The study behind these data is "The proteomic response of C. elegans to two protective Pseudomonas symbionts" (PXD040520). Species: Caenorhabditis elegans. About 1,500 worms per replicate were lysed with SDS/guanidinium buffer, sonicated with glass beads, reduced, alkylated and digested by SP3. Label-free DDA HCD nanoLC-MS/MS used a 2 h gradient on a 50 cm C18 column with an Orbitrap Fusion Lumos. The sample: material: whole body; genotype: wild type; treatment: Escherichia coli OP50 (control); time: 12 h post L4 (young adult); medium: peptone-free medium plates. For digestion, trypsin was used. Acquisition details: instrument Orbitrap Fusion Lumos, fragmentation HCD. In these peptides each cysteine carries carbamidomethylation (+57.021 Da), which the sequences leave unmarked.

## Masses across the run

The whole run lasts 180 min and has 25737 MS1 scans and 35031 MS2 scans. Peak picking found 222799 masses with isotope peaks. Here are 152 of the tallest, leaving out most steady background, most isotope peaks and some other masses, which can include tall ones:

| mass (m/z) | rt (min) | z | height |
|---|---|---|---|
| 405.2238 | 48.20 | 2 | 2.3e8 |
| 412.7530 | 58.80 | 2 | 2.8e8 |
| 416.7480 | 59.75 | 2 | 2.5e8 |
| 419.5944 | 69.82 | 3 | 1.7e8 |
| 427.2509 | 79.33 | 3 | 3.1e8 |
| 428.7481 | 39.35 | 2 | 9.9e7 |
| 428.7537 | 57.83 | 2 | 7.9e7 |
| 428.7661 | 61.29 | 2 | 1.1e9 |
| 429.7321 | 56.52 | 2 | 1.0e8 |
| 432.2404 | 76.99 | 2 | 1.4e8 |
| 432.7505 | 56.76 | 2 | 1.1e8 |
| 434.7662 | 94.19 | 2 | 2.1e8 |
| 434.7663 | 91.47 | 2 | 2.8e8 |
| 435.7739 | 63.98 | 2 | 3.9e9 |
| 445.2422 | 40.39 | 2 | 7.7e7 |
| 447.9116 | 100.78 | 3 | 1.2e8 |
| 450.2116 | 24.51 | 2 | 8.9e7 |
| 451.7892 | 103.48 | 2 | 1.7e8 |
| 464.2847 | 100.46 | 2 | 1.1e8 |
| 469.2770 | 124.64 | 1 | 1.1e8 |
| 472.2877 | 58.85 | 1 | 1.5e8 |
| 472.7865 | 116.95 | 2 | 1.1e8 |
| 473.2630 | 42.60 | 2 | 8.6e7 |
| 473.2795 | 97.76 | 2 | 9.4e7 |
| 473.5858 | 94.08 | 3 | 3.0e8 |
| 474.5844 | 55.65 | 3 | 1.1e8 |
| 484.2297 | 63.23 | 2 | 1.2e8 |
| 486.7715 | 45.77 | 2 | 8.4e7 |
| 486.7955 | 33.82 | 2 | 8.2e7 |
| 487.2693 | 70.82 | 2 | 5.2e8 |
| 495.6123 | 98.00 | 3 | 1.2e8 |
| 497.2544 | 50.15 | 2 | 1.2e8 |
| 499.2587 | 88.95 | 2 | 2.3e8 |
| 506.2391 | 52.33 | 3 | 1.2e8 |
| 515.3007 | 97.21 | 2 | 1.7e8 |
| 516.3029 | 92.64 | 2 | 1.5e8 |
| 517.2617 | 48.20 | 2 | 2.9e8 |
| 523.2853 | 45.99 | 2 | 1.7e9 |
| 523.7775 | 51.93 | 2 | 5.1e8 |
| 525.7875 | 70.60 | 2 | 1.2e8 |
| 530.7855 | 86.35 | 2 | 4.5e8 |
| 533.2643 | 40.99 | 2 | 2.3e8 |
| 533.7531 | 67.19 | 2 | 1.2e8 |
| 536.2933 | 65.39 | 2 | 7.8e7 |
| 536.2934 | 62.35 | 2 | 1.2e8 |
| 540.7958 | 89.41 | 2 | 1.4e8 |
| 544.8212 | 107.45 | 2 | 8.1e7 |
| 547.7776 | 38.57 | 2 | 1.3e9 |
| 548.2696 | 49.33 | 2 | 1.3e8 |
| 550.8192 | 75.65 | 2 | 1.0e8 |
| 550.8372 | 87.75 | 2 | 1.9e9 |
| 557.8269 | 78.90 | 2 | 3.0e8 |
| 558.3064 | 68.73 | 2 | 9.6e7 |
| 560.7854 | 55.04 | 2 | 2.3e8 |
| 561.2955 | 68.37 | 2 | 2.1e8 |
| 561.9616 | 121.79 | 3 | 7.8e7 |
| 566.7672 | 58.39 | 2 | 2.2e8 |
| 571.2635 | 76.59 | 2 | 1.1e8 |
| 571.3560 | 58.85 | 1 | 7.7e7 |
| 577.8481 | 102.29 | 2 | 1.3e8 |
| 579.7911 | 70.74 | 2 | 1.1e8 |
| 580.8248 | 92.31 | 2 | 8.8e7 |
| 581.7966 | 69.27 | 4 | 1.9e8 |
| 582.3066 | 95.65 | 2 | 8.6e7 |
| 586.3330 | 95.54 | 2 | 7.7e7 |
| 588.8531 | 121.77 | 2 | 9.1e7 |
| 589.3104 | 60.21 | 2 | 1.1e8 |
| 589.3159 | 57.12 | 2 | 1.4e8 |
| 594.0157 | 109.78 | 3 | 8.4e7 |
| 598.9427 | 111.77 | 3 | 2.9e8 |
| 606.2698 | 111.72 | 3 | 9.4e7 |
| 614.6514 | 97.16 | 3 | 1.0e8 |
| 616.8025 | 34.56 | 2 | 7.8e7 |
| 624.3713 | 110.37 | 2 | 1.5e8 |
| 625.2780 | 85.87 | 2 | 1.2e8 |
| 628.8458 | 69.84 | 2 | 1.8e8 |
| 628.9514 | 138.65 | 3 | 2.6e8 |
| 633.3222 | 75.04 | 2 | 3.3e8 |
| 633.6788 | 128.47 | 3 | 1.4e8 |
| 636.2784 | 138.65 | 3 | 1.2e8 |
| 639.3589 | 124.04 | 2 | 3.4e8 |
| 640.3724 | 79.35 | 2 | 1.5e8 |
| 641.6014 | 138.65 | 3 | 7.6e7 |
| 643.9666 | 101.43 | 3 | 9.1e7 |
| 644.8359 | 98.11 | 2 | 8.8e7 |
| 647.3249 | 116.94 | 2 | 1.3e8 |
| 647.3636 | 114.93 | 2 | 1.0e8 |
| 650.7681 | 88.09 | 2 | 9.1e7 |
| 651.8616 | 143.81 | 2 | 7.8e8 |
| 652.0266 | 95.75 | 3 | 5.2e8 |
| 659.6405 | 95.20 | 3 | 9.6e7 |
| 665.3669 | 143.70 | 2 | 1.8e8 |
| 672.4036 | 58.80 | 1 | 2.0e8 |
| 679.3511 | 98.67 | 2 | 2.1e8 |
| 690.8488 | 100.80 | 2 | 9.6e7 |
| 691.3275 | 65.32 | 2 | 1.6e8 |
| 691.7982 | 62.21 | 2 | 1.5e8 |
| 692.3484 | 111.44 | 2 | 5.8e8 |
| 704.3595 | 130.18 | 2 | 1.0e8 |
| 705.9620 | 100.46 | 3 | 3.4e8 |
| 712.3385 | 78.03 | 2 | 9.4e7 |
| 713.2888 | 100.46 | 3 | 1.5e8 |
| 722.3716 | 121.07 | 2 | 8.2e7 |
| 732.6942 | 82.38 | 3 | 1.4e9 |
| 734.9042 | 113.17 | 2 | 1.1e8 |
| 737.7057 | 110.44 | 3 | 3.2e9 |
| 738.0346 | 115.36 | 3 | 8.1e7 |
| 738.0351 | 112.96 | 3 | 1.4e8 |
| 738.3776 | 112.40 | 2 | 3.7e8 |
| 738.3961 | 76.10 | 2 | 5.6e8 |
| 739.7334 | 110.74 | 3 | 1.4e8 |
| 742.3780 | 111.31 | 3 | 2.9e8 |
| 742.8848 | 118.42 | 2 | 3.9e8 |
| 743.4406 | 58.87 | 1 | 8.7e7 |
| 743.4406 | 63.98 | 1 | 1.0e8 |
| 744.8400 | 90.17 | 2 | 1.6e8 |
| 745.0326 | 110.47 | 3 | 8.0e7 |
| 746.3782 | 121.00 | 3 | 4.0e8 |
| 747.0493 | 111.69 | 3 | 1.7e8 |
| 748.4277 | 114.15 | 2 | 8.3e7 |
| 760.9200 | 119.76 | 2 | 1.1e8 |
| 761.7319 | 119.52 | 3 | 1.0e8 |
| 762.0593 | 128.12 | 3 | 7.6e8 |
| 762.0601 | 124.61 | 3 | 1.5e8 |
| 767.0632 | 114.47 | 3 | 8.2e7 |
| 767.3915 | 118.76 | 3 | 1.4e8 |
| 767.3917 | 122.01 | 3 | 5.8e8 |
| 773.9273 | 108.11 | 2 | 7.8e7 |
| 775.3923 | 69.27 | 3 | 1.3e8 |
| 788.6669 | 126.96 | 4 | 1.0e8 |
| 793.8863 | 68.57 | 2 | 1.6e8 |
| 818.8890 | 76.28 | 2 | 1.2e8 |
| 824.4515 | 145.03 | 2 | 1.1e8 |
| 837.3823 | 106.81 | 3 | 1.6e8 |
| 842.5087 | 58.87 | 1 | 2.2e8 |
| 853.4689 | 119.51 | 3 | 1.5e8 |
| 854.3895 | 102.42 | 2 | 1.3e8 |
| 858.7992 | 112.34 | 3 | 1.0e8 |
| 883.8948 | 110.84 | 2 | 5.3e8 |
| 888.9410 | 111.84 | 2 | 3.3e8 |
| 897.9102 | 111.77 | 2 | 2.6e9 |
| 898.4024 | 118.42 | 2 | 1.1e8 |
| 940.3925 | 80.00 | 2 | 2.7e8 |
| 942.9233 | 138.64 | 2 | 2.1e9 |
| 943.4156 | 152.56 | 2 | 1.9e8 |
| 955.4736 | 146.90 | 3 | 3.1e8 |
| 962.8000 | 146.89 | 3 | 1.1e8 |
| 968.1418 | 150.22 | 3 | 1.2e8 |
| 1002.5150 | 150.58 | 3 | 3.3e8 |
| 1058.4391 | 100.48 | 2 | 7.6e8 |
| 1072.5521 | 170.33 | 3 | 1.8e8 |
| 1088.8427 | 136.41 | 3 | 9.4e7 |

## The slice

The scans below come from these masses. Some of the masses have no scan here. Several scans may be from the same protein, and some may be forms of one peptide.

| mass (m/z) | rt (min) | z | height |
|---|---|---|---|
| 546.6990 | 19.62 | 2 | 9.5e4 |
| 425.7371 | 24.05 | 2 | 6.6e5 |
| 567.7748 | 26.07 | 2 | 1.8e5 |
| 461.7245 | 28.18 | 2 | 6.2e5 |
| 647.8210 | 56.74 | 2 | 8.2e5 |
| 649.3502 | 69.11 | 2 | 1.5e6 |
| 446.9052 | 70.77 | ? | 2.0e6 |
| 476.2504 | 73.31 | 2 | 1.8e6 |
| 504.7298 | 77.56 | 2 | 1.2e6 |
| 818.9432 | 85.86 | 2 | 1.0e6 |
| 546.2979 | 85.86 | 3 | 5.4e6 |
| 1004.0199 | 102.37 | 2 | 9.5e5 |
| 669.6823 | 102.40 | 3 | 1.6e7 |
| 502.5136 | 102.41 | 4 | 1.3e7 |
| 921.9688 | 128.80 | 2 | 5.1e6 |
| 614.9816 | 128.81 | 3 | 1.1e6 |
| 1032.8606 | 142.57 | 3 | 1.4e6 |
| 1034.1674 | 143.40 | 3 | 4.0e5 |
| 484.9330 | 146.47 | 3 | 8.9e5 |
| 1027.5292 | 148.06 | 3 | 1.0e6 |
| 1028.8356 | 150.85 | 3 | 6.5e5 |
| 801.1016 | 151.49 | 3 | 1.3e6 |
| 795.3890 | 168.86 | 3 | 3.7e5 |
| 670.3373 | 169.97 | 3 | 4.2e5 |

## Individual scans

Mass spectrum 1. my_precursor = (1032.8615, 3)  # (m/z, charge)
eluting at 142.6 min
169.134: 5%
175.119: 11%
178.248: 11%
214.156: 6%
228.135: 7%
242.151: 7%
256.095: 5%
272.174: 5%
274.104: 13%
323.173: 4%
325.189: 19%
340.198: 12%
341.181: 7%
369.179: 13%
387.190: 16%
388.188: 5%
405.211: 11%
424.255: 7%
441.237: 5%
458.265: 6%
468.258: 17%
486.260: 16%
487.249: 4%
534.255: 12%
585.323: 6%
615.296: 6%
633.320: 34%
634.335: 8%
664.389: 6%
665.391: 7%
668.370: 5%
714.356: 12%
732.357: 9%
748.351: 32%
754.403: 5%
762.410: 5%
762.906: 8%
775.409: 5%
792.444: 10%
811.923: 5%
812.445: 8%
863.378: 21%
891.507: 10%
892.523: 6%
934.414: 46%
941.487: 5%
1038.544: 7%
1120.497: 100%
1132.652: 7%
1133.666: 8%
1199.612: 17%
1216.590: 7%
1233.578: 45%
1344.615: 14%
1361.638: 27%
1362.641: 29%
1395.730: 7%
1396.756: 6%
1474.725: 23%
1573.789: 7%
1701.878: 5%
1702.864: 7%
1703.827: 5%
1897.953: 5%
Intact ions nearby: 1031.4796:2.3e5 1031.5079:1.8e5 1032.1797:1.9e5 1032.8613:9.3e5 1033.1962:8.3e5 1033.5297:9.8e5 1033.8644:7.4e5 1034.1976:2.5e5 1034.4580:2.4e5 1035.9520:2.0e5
Candidates, best first: {"GDTLVVM(+15.99)PNKQPVQVLQIWADDVETER": "99%"}
Protein: Tr-type G domain-containing protein (erfa-3, O45622)
Ion assignments:
ion	m/z
y(1)	175.119
internal LQ-28	214.156
internal VQ	228.135
internal LQ	242.151
b(3)-18	256.095
b(3)	274.104
internal QPV	325.189
internal PNK	340.198
b(4)-18	369.179
b(4)	387.190
y(3)-17	388.188
y(3)	405.211
internal PVQV	424.255
a(5)	458.265
internal PNKQ	468.258
b(5)	486.260
y(4)	534.255
b(6)	585.323
y(5)	633.320
b(7)-18	714.356
b(7)	732.357
y(6)	748.351
b(14)^2	762.410
b(14)^2+i	762.906
b(15)^2	811.923
y(7)	863.378
y(8)	934.414
y(9)	1120.497
b(11)	1199.612
y(10)	1233.578
y(11)-17	1344.615
y(11)	1361.638
y(11)+i	1362.641
b(13)	1395.730
y(12)	1474.725
y(13)	1573.789
y(16)	1897.953

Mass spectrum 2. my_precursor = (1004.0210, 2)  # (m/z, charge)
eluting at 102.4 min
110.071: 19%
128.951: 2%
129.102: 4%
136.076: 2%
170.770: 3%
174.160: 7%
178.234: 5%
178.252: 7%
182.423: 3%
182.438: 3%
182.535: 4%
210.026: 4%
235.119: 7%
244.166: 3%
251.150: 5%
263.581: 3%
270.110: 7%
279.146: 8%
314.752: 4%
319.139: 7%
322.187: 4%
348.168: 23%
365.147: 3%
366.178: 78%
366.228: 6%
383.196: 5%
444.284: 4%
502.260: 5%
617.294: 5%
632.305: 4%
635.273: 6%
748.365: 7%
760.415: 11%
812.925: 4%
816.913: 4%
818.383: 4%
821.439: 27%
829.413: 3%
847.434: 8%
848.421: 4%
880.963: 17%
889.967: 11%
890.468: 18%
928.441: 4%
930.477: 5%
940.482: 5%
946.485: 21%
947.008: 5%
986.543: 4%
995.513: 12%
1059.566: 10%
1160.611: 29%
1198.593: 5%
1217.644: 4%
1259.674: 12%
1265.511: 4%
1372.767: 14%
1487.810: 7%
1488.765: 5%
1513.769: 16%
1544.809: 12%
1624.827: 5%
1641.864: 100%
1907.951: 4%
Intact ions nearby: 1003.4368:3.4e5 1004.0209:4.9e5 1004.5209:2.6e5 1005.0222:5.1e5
Candidates, best first: {"DIHPGDLVTIGECRPLSK": "99%"}
Protein: Small ribosomal subunit protein uS17 (rps-11, Q20206)
Ion assignments:
ion	m/z
imm. H	110.071
y(1)-18	129.102
internal HP	235.119
internal IH	251.150
internal PGD	270.110
b(3)-18	348.168
b(3)	366.178
internal PGDL	383.196
y(4)	444.284
b(7)	748.365
y(6)	760.415
y(15)-17^2	812.925
y(15)^2	821.439
b(8)	847.434
y(16)-18^2	880.963
y(16)^2	889.967
y(16)^2+i	890.468
b(9)-18	930.477
y(8)	946.485
precursor-17^2	995.513
y(9)	1059.566
y(10)	1160.611
y(11)	1259.674
y(12)	1372.767
y(14)	1544.809
y(15)-17	1624.827
y(15)	1641.864

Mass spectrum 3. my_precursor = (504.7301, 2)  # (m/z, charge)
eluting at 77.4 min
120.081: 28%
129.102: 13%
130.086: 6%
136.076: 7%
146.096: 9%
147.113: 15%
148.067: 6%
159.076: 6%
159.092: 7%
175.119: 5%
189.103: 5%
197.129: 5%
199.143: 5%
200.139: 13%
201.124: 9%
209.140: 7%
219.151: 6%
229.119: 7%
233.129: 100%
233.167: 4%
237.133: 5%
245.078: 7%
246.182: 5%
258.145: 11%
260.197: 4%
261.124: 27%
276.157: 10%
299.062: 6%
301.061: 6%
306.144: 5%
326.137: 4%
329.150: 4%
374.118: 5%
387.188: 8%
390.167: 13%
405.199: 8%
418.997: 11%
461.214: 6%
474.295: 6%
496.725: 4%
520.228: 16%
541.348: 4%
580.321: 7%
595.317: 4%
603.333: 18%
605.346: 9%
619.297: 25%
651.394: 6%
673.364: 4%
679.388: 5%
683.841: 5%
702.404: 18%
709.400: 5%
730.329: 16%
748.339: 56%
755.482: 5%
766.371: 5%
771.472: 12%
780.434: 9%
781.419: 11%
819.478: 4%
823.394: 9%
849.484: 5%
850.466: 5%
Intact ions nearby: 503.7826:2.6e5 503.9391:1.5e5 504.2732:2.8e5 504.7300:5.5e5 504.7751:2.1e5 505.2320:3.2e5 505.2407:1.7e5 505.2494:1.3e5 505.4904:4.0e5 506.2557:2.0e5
Candidates, best first: unknown

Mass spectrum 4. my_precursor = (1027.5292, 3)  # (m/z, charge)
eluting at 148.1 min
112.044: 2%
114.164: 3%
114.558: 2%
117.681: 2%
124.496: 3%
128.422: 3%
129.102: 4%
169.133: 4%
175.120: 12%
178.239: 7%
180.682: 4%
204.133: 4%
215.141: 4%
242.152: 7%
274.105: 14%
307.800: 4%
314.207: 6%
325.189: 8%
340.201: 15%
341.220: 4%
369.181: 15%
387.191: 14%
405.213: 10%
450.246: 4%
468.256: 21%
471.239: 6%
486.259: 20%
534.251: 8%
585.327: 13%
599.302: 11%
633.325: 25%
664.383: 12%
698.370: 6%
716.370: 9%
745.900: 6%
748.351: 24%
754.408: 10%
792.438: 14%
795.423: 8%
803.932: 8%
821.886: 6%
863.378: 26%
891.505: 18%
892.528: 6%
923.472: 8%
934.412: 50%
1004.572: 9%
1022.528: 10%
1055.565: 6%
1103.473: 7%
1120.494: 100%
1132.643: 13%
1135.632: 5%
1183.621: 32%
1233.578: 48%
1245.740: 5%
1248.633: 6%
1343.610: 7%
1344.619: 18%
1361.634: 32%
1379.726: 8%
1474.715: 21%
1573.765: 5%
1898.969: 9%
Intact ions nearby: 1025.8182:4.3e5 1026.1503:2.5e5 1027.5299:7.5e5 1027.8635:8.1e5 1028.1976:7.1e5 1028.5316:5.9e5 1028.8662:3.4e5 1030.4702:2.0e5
Against scan 1, this peptide measures about 16.00 Da lighter. Shared peaks include that scan's y(6), y(7), y(8), y(9), y(10), y(11), y(12) and y(13). Shifted by that mass, divided by the ion's charge: that scan's b(7) to 716.370, b(11) to 1183.621, b(13) to 1379.726, b(14)^2 to 754.408, b(15)^2 to 803.932.
Candidates, best first: {"GDTLVVMPNKQPVQVLQIWADDVETER": "99%"}
Protein: Tr-type G domain-containing protein (erfa-3, O45622)
Ion assignments:
ion	m/z
y(1)	175.120
internal TL	215.141
internal LQ	242.152
b(3)	274.105
internal TLV	314.207
internal QPV	325.189
internal PNK	340.201
internal QVL	341.220
b(4)-18	369.181
b(4)	387.191
y(3)	405.213
internal PNKQ	468.256
internal MPNK	471.239
b(5)	486.259
y(4)	534.251
b(6)	585.327
y(5)	633.325
internal PNKQPV	664.383
b(7)	716.370
b(14)-17^2	745.900
y(6)	748.351
b(14)^2	754.408
b(15)-17^2	795.423
b(15)^2	803.932
y(7)	863.378
y(8)	934.412
b(10)	1055.565
y(9)-17	1103.473
y(9)	1120.494
b(11)	1183.621
y(10)	1233.578
y(21)^2	1248.633
y(11)-18	1343.610
y(11)-17	1344.619
y(11)	1361.634
b(13)	1379.726
y(12)	1474.715
y(13)	1573.765

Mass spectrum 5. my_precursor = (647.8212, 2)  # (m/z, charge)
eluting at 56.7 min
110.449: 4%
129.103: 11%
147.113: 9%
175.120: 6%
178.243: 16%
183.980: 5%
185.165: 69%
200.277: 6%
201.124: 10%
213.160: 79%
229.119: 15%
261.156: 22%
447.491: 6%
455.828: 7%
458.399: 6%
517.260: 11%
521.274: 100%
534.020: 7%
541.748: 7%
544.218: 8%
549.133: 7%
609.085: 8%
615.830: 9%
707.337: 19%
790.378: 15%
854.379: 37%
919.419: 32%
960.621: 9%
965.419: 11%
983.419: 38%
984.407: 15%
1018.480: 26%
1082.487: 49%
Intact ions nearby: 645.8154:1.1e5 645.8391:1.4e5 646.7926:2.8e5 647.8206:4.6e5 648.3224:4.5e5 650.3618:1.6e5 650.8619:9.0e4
Candidates, best first: {"VLVEM(+15.99)GEPYNK": "99%"}
Protein: alanine transaminase (C32F10.8, O01685)
Ion assignments:
ion	m/z
y(1)-18	129.103
y(1)	147.113
a(2)	185.165
internal VE-28	201.124
b(2)	213.160
internal VE	229.119
y(2)	261.156
y(4)	521.274
y(9)^2	541.748
y(6)	707.337
y(7)-64	790.378
y(7)	854.379
y(8)-64	919.419
y(8)	983.419
y(9)	1082.487

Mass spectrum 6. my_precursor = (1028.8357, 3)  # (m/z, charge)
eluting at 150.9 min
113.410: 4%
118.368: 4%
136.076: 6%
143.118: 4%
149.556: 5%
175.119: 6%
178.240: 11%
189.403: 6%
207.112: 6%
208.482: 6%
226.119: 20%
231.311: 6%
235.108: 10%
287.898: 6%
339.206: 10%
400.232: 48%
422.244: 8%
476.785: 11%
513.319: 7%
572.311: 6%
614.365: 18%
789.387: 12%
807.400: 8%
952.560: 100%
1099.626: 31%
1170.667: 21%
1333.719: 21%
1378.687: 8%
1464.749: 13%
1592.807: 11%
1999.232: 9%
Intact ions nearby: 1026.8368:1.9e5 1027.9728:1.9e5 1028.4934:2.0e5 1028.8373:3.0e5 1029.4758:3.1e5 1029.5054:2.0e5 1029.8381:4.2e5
Candidates, best first: {"AYSSIDGISCNPVQGAMYAFPQITIPQR": "90%"}
Protein: alanine transaminase (C32F10.8, O01685)
Ion assignments:
ion	m/z
imm. Y	136.076
y(1)	175.119
a(2)	207.112
internal PQ	226.119
b(2)	235.108
internal PQI	339.206
y(3)	400.232
y(8)^2	476.785
y(4)	513.319
y(5)	614.365
b(8)-18	789.387
b(8)	807.400
y(8)	952.560
y(9)	1099.626
y(10)	1170.667
y(11)	1333.719

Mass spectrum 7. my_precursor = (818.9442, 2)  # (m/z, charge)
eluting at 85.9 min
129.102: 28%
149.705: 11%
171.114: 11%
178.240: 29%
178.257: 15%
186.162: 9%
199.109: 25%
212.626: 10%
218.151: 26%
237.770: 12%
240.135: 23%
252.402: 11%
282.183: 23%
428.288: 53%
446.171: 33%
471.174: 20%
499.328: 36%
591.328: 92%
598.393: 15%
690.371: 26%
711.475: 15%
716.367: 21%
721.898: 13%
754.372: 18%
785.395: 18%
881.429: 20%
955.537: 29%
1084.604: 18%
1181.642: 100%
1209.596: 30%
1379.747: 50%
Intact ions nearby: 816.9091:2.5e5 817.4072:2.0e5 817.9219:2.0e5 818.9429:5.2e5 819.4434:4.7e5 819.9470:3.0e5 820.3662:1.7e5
Candidates, best first: {"KEPTPEEDLVAPLAK": "99%"}
Protein: Tr-type G domain-containing protein (erfa-3, O45622)
Ion assignments:
ion	m/z
y(1)-18	129.102
internal VA	171.114
internal PT	199.109
y(2)	218.151
b(2)-18	240.135
internal APL	282.183
y(4)	428.288
internal PEED	471.174
y(5)	499.328
y(11)^2	591.328
y(6)	598.393
y(13)^2	690.371
y(7)	711.475
y(9)	955.537
y(10)	1084.604
y(11)	1181.642
b(11)	1209.596
y(13)	1379.747

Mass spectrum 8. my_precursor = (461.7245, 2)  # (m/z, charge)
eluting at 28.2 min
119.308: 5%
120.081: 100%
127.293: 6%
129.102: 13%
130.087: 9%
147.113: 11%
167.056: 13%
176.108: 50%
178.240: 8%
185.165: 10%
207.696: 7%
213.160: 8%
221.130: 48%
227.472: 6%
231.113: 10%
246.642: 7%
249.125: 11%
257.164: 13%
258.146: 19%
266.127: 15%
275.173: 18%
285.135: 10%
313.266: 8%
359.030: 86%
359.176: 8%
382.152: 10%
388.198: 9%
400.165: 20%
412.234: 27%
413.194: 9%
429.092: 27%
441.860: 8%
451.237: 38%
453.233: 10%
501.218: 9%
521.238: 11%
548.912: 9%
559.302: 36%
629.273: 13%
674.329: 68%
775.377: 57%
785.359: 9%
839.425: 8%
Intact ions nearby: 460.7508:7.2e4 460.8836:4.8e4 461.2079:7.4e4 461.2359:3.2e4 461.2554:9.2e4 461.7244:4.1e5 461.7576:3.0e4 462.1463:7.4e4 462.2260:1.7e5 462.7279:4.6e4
Candidates, best first: {"FTDFHQK": "99%"}
Protein: alanine transaminase (C32F10.8, O01685)
Ion assignments:
ion	m/z
imm. F	120.081
y(1)-18	129.102
y(1)-17	130.087
y(1)	147.113
a(2)	221.130
b(2)-18	231.113
b(2)	249.125
y(2)-18	257.164
y(2)-17	258.146
internal HQ	266.127
y(2)	275.173
internal FH	285.135
internal DFH	400.165
y(3)	412.234
internal FHQ	413.194
y(4)	559.302
y(5)	674.329
y(6)	775.377

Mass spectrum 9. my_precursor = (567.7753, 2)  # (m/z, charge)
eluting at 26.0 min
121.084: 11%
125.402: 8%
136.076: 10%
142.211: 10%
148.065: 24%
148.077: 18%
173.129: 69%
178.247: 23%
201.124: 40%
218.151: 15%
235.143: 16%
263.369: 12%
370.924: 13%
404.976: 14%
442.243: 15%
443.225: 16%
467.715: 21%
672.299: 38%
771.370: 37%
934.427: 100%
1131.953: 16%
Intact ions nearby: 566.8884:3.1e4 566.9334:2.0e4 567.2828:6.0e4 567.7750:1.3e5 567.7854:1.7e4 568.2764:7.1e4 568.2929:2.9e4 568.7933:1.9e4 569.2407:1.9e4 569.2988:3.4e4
Candidates, best first: {"TVYVDDGTHK": "90%"}
Protein: Tr-type G domain-containing protein (erfa-3, O45622)
Ion assignments:
ion	m/z
imm. Y	136.076
a(2)	173.129
b(2)	201.124
y(4)	442.243
y(8)^2	467.715
y(6)	672.299
y(7)	771.370
y(8)	934.427

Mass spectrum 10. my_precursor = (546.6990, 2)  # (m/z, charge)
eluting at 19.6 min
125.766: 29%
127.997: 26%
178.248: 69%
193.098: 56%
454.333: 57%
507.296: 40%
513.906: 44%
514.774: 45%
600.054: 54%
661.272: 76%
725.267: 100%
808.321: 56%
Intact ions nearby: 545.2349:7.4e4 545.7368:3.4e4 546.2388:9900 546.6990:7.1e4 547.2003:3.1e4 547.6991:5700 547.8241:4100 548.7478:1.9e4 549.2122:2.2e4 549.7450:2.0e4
Candidates, best first: {"GYM(+15.99)GECGM(+15.99)R": "60%", "anything else": "40%"}
Protein: alanine transaminase (C32F10.8, O01685), if the peptide is right
Ion assignments:
ion	m/z
a(2)	193.098
y(6)-64	661.272
y(6)	725.267

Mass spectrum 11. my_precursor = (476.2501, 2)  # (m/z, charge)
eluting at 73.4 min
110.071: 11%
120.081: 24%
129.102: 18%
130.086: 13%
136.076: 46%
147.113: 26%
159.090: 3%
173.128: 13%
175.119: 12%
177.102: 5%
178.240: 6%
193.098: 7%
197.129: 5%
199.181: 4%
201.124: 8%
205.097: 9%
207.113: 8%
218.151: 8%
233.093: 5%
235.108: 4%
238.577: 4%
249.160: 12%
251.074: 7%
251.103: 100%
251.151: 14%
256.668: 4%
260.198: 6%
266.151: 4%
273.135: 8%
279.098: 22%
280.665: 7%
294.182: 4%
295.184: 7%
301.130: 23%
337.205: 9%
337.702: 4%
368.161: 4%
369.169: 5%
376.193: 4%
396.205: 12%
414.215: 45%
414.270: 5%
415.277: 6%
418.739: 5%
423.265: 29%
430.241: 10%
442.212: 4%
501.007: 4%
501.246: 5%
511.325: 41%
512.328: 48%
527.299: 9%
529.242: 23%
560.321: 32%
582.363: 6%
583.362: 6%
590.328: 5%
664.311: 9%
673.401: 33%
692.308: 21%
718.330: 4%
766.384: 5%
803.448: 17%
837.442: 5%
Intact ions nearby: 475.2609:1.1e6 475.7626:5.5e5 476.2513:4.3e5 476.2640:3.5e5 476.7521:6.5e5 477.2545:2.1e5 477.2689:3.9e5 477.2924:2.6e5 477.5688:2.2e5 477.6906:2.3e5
Candidates, best first: {"DYLHYIK": "99%"}
Protein: Small ribosomal subunit protein uS17 (rps-11, Q20206)
Ion assignments:
ion	m/z
imm. H	110.071
y(1)-18	129.102
y(1)-17	130.086
imm. Y	136.076
y(1)	147.113
a(2)	251.103
internal LH	251.151
y(2)	260.198
internal HY-28	273.135
b(2)	279.098
y(4)^2	280.665
internal HY	301.130
y(5)^2	337.205
internal YLH	414.215
y(6)^2	418.739
y(3)	423.265
a(4)	501.246
internal LHYI	527.299
b(4)	529.242
y(4)	560.321
a(5)	664.311
y(5)	673.401
b(5)	692.308
Likely co-fragmented peptide: FGYAPPVKA, charge 2, m/z 475.26; its peaks: b(2) 205.097, y(2) 218.151, b(3) 368.161, y(4) 414.270, y(5) 511.325, y(6) 582.363

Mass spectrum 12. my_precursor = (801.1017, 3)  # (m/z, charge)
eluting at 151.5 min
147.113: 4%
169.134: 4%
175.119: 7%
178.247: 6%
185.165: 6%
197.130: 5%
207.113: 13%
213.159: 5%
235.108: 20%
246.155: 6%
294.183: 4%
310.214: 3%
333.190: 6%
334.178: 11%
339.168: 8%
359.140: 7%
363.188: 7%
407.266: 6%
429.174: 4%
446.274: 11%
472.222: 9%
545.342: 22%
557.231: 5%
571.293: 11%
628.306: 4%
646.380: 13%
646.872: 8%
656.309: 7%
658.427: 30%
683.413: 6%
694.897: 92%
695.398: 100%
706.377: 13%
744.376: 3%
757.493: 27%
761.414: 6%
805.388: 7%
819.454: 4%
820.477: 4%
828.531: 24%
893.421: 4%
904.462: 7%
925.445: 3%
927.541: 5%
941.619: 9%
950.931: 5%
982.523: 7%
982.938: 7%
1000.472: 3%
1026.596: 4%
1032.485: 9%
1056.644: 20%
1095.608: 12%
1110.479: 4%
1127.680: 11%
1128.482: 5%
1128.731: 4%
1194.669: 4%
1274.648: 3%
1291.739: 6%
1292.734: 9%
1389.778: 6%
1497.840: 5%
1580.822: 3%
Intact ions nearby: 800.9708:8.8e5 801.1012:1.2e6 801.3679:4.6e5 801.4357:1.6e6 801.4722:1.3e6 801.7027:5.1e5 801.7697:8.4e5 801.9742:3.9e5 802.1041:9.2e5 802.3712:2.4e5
Candidates, best first: {"SFVPNM(+15.99)IVGANQADLAVLVISAR": "99%"}
Protein: Tr-type G domain-containing protein (erfa-3, O45622)
Ion assignments:
ion	m/z
y(1)	175.119
a(2)	207.113
b(2)	235.108
y(2)	246.155
y(3)	333.190
b(3)	334.178
internal PNM(+15.99)	359.140
internal NQAD	429.174
y(4)	446.274
internal PNM(+15.99)I	472.222
y(5)	545.342
internal PNM(+15.99)IV	571.293
b(6)-64	628.306
y(6)	658.427
y(7)	757.493
b(7)	805.388
y(8)	828.531
b(8)	904.462
y(9)	941.619
y(10)	1056.644
y(11)	1127.680
y(15)	1497.840

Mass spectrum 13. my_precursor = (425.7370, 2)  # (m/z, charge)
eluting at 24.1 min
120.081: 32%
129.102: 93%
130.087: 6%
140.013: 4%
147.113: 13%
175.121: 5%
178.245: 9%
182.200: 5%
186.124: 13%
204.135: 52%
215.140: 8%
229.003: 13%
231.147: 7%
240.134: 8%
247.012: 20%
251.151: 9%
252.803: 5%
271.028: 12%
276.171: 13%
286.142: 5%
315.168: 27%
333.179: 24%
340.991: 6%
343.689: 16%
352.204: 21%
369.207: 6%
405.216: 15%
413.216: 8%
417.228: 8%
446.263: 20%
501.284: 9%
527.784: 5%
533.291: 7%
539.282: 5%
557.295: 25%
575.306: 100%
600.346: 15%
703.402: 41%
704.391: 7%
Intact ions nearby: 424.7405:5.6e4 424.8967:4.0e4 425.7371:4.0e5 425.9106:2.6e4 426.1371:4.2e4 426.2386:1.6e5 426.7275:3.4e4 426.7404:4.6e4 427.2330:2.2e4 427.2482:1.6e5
Candidates, best first: {"FKEIEGK": "99%"}
Protein: Tr-type G domain-containing protein (erfa-3, O45622)
Ion assignments:
ion	m/z
imm. F	120.081
y(1)-18	129.102
y(1)-17	130.087
y(1)	147.113
y(2)-18	186.124
y(2)	204.135
b(2)	276.171
y(3)-18	315.168
y(3)	333.179
y(6)-17^2	343.689
y(6)^2	352.204
b(3)	405.216
precursor-17^2	417.228
y(4)	446.263
y(5)-18	557.295
y(5)	575.306
y(6)	703.402

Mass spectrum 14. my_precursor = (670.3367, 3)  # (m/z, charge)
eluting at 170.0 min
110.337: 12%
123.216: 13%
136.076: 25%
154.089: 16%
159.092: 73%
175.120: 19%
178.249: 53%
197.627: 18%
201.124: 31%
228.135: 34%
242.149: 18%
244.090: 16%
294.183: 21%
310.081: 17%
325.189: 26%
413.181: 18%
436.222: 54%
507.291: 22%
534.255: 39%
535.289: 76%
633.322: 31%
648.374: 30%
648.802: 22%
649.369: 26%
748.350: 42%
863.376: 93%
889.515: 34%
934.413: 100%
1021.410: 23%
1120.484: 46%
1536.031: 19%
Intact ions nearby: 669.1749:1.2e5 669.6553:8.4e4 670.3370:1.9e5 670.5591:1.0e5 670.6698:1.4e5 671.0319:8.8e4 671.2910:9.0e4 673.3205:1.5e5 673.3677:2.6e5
Against scan 4, this peptide measures about 1071.58 Da lighter. Recurring here: scan 4's y(1), y(4), y(5), y(6), y(7), y(8) and y(9).
Candidates, best first: {"(-17.03)-QPVQVLQIWADDVETER": "99%"}
Protein: Tr-type G domain-containing protein (erfa-3, O45622)
Ion assignments:
ion	m/z
imm. W	159.092
y(1)	175.120
internal VQ	228.135
internal LQ	242.149
internal PVQ	325.189
b(4)	436.222
a(5)	507.291
y(4)	534.255
b(5)	535.289
y(5)	633.322
b(6)	648.374
y(6)	748.350
y(7)	863.376
b(8)	889.515
y(8)	934.413
y(9)	1120.484

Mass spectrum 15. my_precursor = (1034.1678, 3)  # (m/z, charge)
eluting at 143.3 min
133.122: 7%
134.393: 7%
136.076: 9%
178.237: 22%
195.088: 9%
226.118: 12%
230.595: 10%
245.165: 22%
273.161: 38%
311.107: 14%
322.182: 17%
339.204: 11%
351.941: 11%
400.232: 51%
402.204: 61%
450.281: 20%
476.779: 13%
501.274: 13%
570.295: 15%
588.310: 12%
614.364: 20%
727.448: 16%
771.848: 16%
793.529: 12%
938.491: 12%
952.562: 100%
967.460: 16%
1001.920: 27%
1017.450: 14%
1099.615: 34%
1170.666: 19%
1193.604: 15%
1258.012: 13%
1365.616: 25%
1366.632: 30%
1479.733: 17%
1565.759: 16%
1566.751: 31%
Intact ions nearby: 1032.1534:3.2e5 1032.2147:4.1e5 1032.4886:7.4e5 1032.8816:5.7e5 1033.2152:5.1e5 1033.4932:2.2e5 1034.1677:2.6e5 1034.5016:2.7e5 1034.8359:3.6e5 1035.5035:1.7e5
Relative to scan 6, this peptide measures about 16.00 Da heavier. Shared peaks include that scan's y(3), y(5), y(8), y(8)^2, y(9) and y(10).
Candidates, best first: {"AYSSIDGISCNPVQGAM(+15.99)YAFPQITIPQR": "60%", "anything else": "40%"}
Protein: alanine transaminase (C32F10.8, O01685), if the peptide is right
Ion assignments:
ion	m/z
imm. Y	136.076
internal PQI	339.204
y(3)	400.232
y(8)^2	476.779
y(5)	614.364
y(6)	727.448
y(8)	952.562
y(9)	1099.615
y(10)	1170.666

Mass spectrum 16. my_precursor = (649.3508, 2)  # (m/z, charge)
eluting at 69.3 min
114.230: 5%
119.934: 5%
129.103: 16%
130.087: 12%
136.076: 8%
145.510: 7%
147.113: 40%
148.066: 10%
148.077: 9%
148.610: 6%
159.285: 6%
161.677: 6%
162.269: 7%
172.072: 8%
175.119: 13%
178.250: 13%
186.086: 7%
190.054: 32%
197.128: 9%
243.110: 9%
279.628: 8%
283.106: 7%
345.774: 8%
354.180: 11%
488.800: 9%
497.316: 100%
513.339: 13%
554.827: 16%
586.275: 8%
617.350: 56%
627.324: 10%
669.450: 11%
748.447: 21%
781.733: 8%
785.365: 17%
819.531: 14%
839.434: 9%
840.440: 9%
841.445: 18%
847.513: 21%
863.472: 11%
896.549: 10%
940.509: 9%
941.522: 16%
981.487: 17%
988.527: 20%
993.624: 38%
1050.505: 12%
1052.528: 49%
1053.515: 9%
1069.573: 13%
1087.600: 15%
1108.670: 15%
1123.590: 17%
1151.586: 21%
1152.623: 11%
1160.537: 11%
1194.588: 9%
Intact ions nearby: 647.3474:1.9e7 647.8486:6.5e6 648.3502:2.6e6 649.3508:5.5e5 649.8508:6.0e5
Candidates, best first: unknown

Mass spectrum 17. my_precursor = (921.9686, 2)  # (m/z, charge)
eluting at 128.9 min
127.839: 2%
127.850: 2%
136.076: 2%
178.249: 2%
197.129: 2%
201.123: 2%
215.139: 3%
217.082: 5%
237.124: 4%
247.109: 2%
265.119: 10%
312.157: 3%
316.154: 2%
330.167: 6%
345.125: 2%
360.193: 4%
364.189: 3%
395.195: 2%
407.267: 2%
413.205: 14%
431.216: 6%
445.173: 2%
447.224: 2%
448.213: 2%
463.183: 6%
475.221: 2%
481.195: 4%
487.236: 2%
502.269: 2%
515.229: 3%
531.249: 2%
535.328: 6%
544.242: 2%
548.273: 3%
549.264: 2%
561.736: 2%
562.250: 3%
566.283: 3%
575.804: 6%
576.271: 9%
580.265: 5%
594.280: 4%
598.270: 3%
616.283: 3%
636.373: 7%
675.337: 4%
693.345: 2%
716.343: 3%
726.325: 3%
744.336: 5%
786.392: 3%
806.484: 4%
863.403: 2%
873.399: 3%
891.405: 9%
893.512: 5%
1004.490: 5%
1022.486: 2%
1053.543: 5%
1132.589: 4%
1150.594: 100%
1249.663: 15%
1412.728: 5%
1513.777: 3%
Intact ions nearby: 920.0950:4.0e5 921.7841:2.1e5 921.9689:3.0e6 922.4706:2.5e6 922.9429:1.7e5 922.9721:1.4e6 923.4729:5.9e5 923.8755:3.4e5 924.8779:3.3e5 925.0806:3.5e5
Candidates, best first: {"TDITYVPCSGLTGAFIK": "99%"}
Protein: Tr-type G domain-containing protein (erfa-3, O45622)
Ion assignments:
ion	m/z
imm. Y	136.076
internal VP	197.129
internal IT	215.139
b(2)	217.082
internal TY-28	237.124
internal TY-18	247.109
internal TY	265.119
b(3)-18	312.157
b(3)	330.167
internal PCS	345.125
internal YVP	360.193
internal TYV	364.189
y(3)	407.267
b(4)-18	413.205
b(4)	431.216
internal PCSGL	515.229
y(5)	535.328
a(5)	566.283
y(11)^2	575.804
b(5)-18	576.271
b(5)	594.280
y(6)	636.373
b(6)-18	675.337
b(6)	693.345
y(8)	806.484
y(9)	893.512
y(10)	1053.543
y(11)-18	1132.589
y(11)	1150.594
y(12)	1249.663
y(13)	1412.728
y(14)	1513.777

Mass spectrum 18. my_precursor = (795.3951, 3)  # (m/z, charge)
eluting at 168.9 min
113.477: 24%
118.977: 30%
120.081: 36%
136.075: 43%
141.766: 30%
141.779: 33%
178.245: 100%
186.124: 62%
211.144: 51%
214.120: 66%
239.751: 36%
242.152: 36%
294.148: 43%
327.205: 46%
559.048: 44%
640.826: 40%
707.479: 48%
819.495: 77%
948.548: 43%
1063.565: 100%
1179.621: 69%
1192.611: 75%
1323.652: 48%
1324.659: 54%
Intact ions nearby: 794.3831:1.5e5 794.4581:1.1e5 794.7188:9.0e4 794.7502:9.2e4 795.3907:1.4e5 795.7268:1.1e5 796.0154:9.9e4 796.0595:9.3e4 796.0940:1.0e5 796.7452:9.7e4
Candidates, best first: {"NVIQSFSEGVMEDEGLFELLK": "90%"}
Protein: Putative UDP-glucuronosyltransferase ugt-47 (ugt-47, Q21706)
Ion assignments:
ion	m/z
imm. F	120.081
a(2)	186.124
b(2)	214.120
internal IQ	242.152
b(3)	327.205
y(7)	819.495
y(8)	948.548
y(9)	1063.565
y(10)	1192.611
y(11)	1323.652
y(11)+i	1324.659

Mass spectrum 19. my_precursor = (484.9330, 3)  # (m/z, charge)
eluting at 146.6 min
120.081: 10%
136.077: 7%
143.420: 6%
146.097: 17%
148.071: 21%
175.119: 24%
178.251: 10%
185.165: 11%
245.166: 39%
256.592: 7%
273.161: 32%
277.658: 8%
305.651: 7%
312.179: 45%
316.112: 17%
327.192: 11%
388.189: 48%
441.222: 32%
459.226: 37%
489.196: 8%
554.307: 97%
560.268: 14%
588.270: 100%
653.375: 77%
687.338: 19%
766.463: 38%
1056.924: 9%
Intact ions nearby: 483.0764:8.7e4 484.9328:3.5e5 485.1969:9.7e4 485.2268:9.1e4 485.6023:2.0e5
Candidates, best first: {"(+26.02)-VFDAEVLVLEHR": "90%"}
Protein: Tr-type G domain-containing protein (erfa-3, O45622)
Ion assignments:
ion	m/z
imm. F	120.081
y(1)	175.119
a(2)	245.166
b(2)	273.161
y(4)^2	277.658
y(2)	312.179
y(5)^2	327.192
b(3)	388.189
y(3)	441.222
b(4)	459.226
y(4)	554.307
b(5)	588.270
y(5)	653.375
b(6)	687.338
y(6)	766.463

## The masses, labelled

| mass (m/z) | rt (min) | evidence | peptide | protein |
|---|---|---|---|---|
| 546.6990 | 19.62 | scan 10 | GYM(+15.99)GECGM(+15.99)R (uncertain) | C32F10.8, if the peptide is right |
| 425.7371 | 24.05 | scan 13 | FKEIEGK | erfa-3 |
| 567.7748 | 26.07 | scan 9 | TVYVDDGTHK | erfa-3 |
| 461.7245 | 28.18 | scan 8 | FTDFHQK | C32F10.8 |
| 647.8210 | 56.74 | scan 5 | VLVEM(+15.99)GEPYNK | C32F10.8 |
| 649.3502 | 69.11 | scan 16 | unassigned | - |
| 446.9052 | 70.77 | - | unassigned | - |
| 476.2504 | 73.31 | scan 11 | DYLHYIK | rps-11 |
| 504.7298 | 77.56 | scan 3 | unassigned | - |
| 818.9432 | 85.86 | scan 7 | KEPTPEEDLVAPLAK | erfa-3 |
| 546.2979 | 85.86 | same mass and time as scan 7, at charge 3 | KEPTPEEDLVAPLAK | erfa-3 |
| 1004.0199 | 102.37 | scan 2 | DIHPGDLVTIGECRPLSK | rps-11 |
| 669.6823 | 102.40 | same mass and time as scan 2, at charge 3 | DIHPGDLVTIGECRPLSK | rps-11 |
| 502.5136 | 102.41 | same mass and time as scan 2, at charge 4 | DIHPGDLVTIGECRPLSK | rps-11 |
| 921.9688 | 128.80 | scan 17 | TDITYVPCSGLTGAFIK | erfa-3 |
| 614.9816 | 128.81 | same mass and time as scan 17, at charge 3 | TDITYVPCSGLTGAFIK | erfa-3 |
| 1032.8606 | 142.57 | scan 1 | GDTLVVM(+15.99)PNKQPVQVLQIWADDVETER | erfa-3 |
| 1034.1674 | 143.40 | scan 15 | AYSSIDGISCNPVQGAM(+15.99)YAFPQITIPQR (uncertain) | C32F10.8, if the peptide is right |
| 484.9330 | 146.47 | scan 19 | (+26.02)-VFDAEVLVLEHR | erfa-3 |
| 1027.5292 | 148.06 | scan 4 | GDTLVVMPNKQPVQVLQIWADDVETER | erfa-3 |
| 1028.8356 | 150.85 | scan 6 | AYSSIDGISCNPVQGAMYAFPQITIPQR | C32F10.8 |
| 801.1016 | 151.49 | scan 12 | SFVPNM(+15.99)IVGANQADLAVLVISAR | erfa-3 |
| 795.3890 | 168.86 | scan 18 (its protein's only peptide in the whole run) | NVIQSFSEGVMEDEGLFELLK | ugt-47 (rests on one peptide) |
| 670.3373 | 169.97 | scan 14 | (-17.03)-QPVQVLQIWADDVETER | erfa-3 |

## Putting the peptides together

- Scans 1, 4, 7, 9, 12, 13, 14, 17 and 19: 8 peptides of Tr-type G domain-containing protein (erfa-3, O45622). These scans cover residues 79-93, 98-107, 199-221, 269-275, 289-305, 367-393 and 430-441 of its 532 residues.
- Scans 2 and 11: 2 peptides of Small ribosomal subunit protein uS17 (rps-11, Q20206). These scans cover residues 88-94 and 116-133 of its 155 residues.
- Scans 5, 6 and 8: 3 peptides of alanine transaminase (C32F10.8, O01685). These scans cover residues 301-311, 404-431 and 492-498 of its 504 residues. Scans 10 and 15 may belong here too.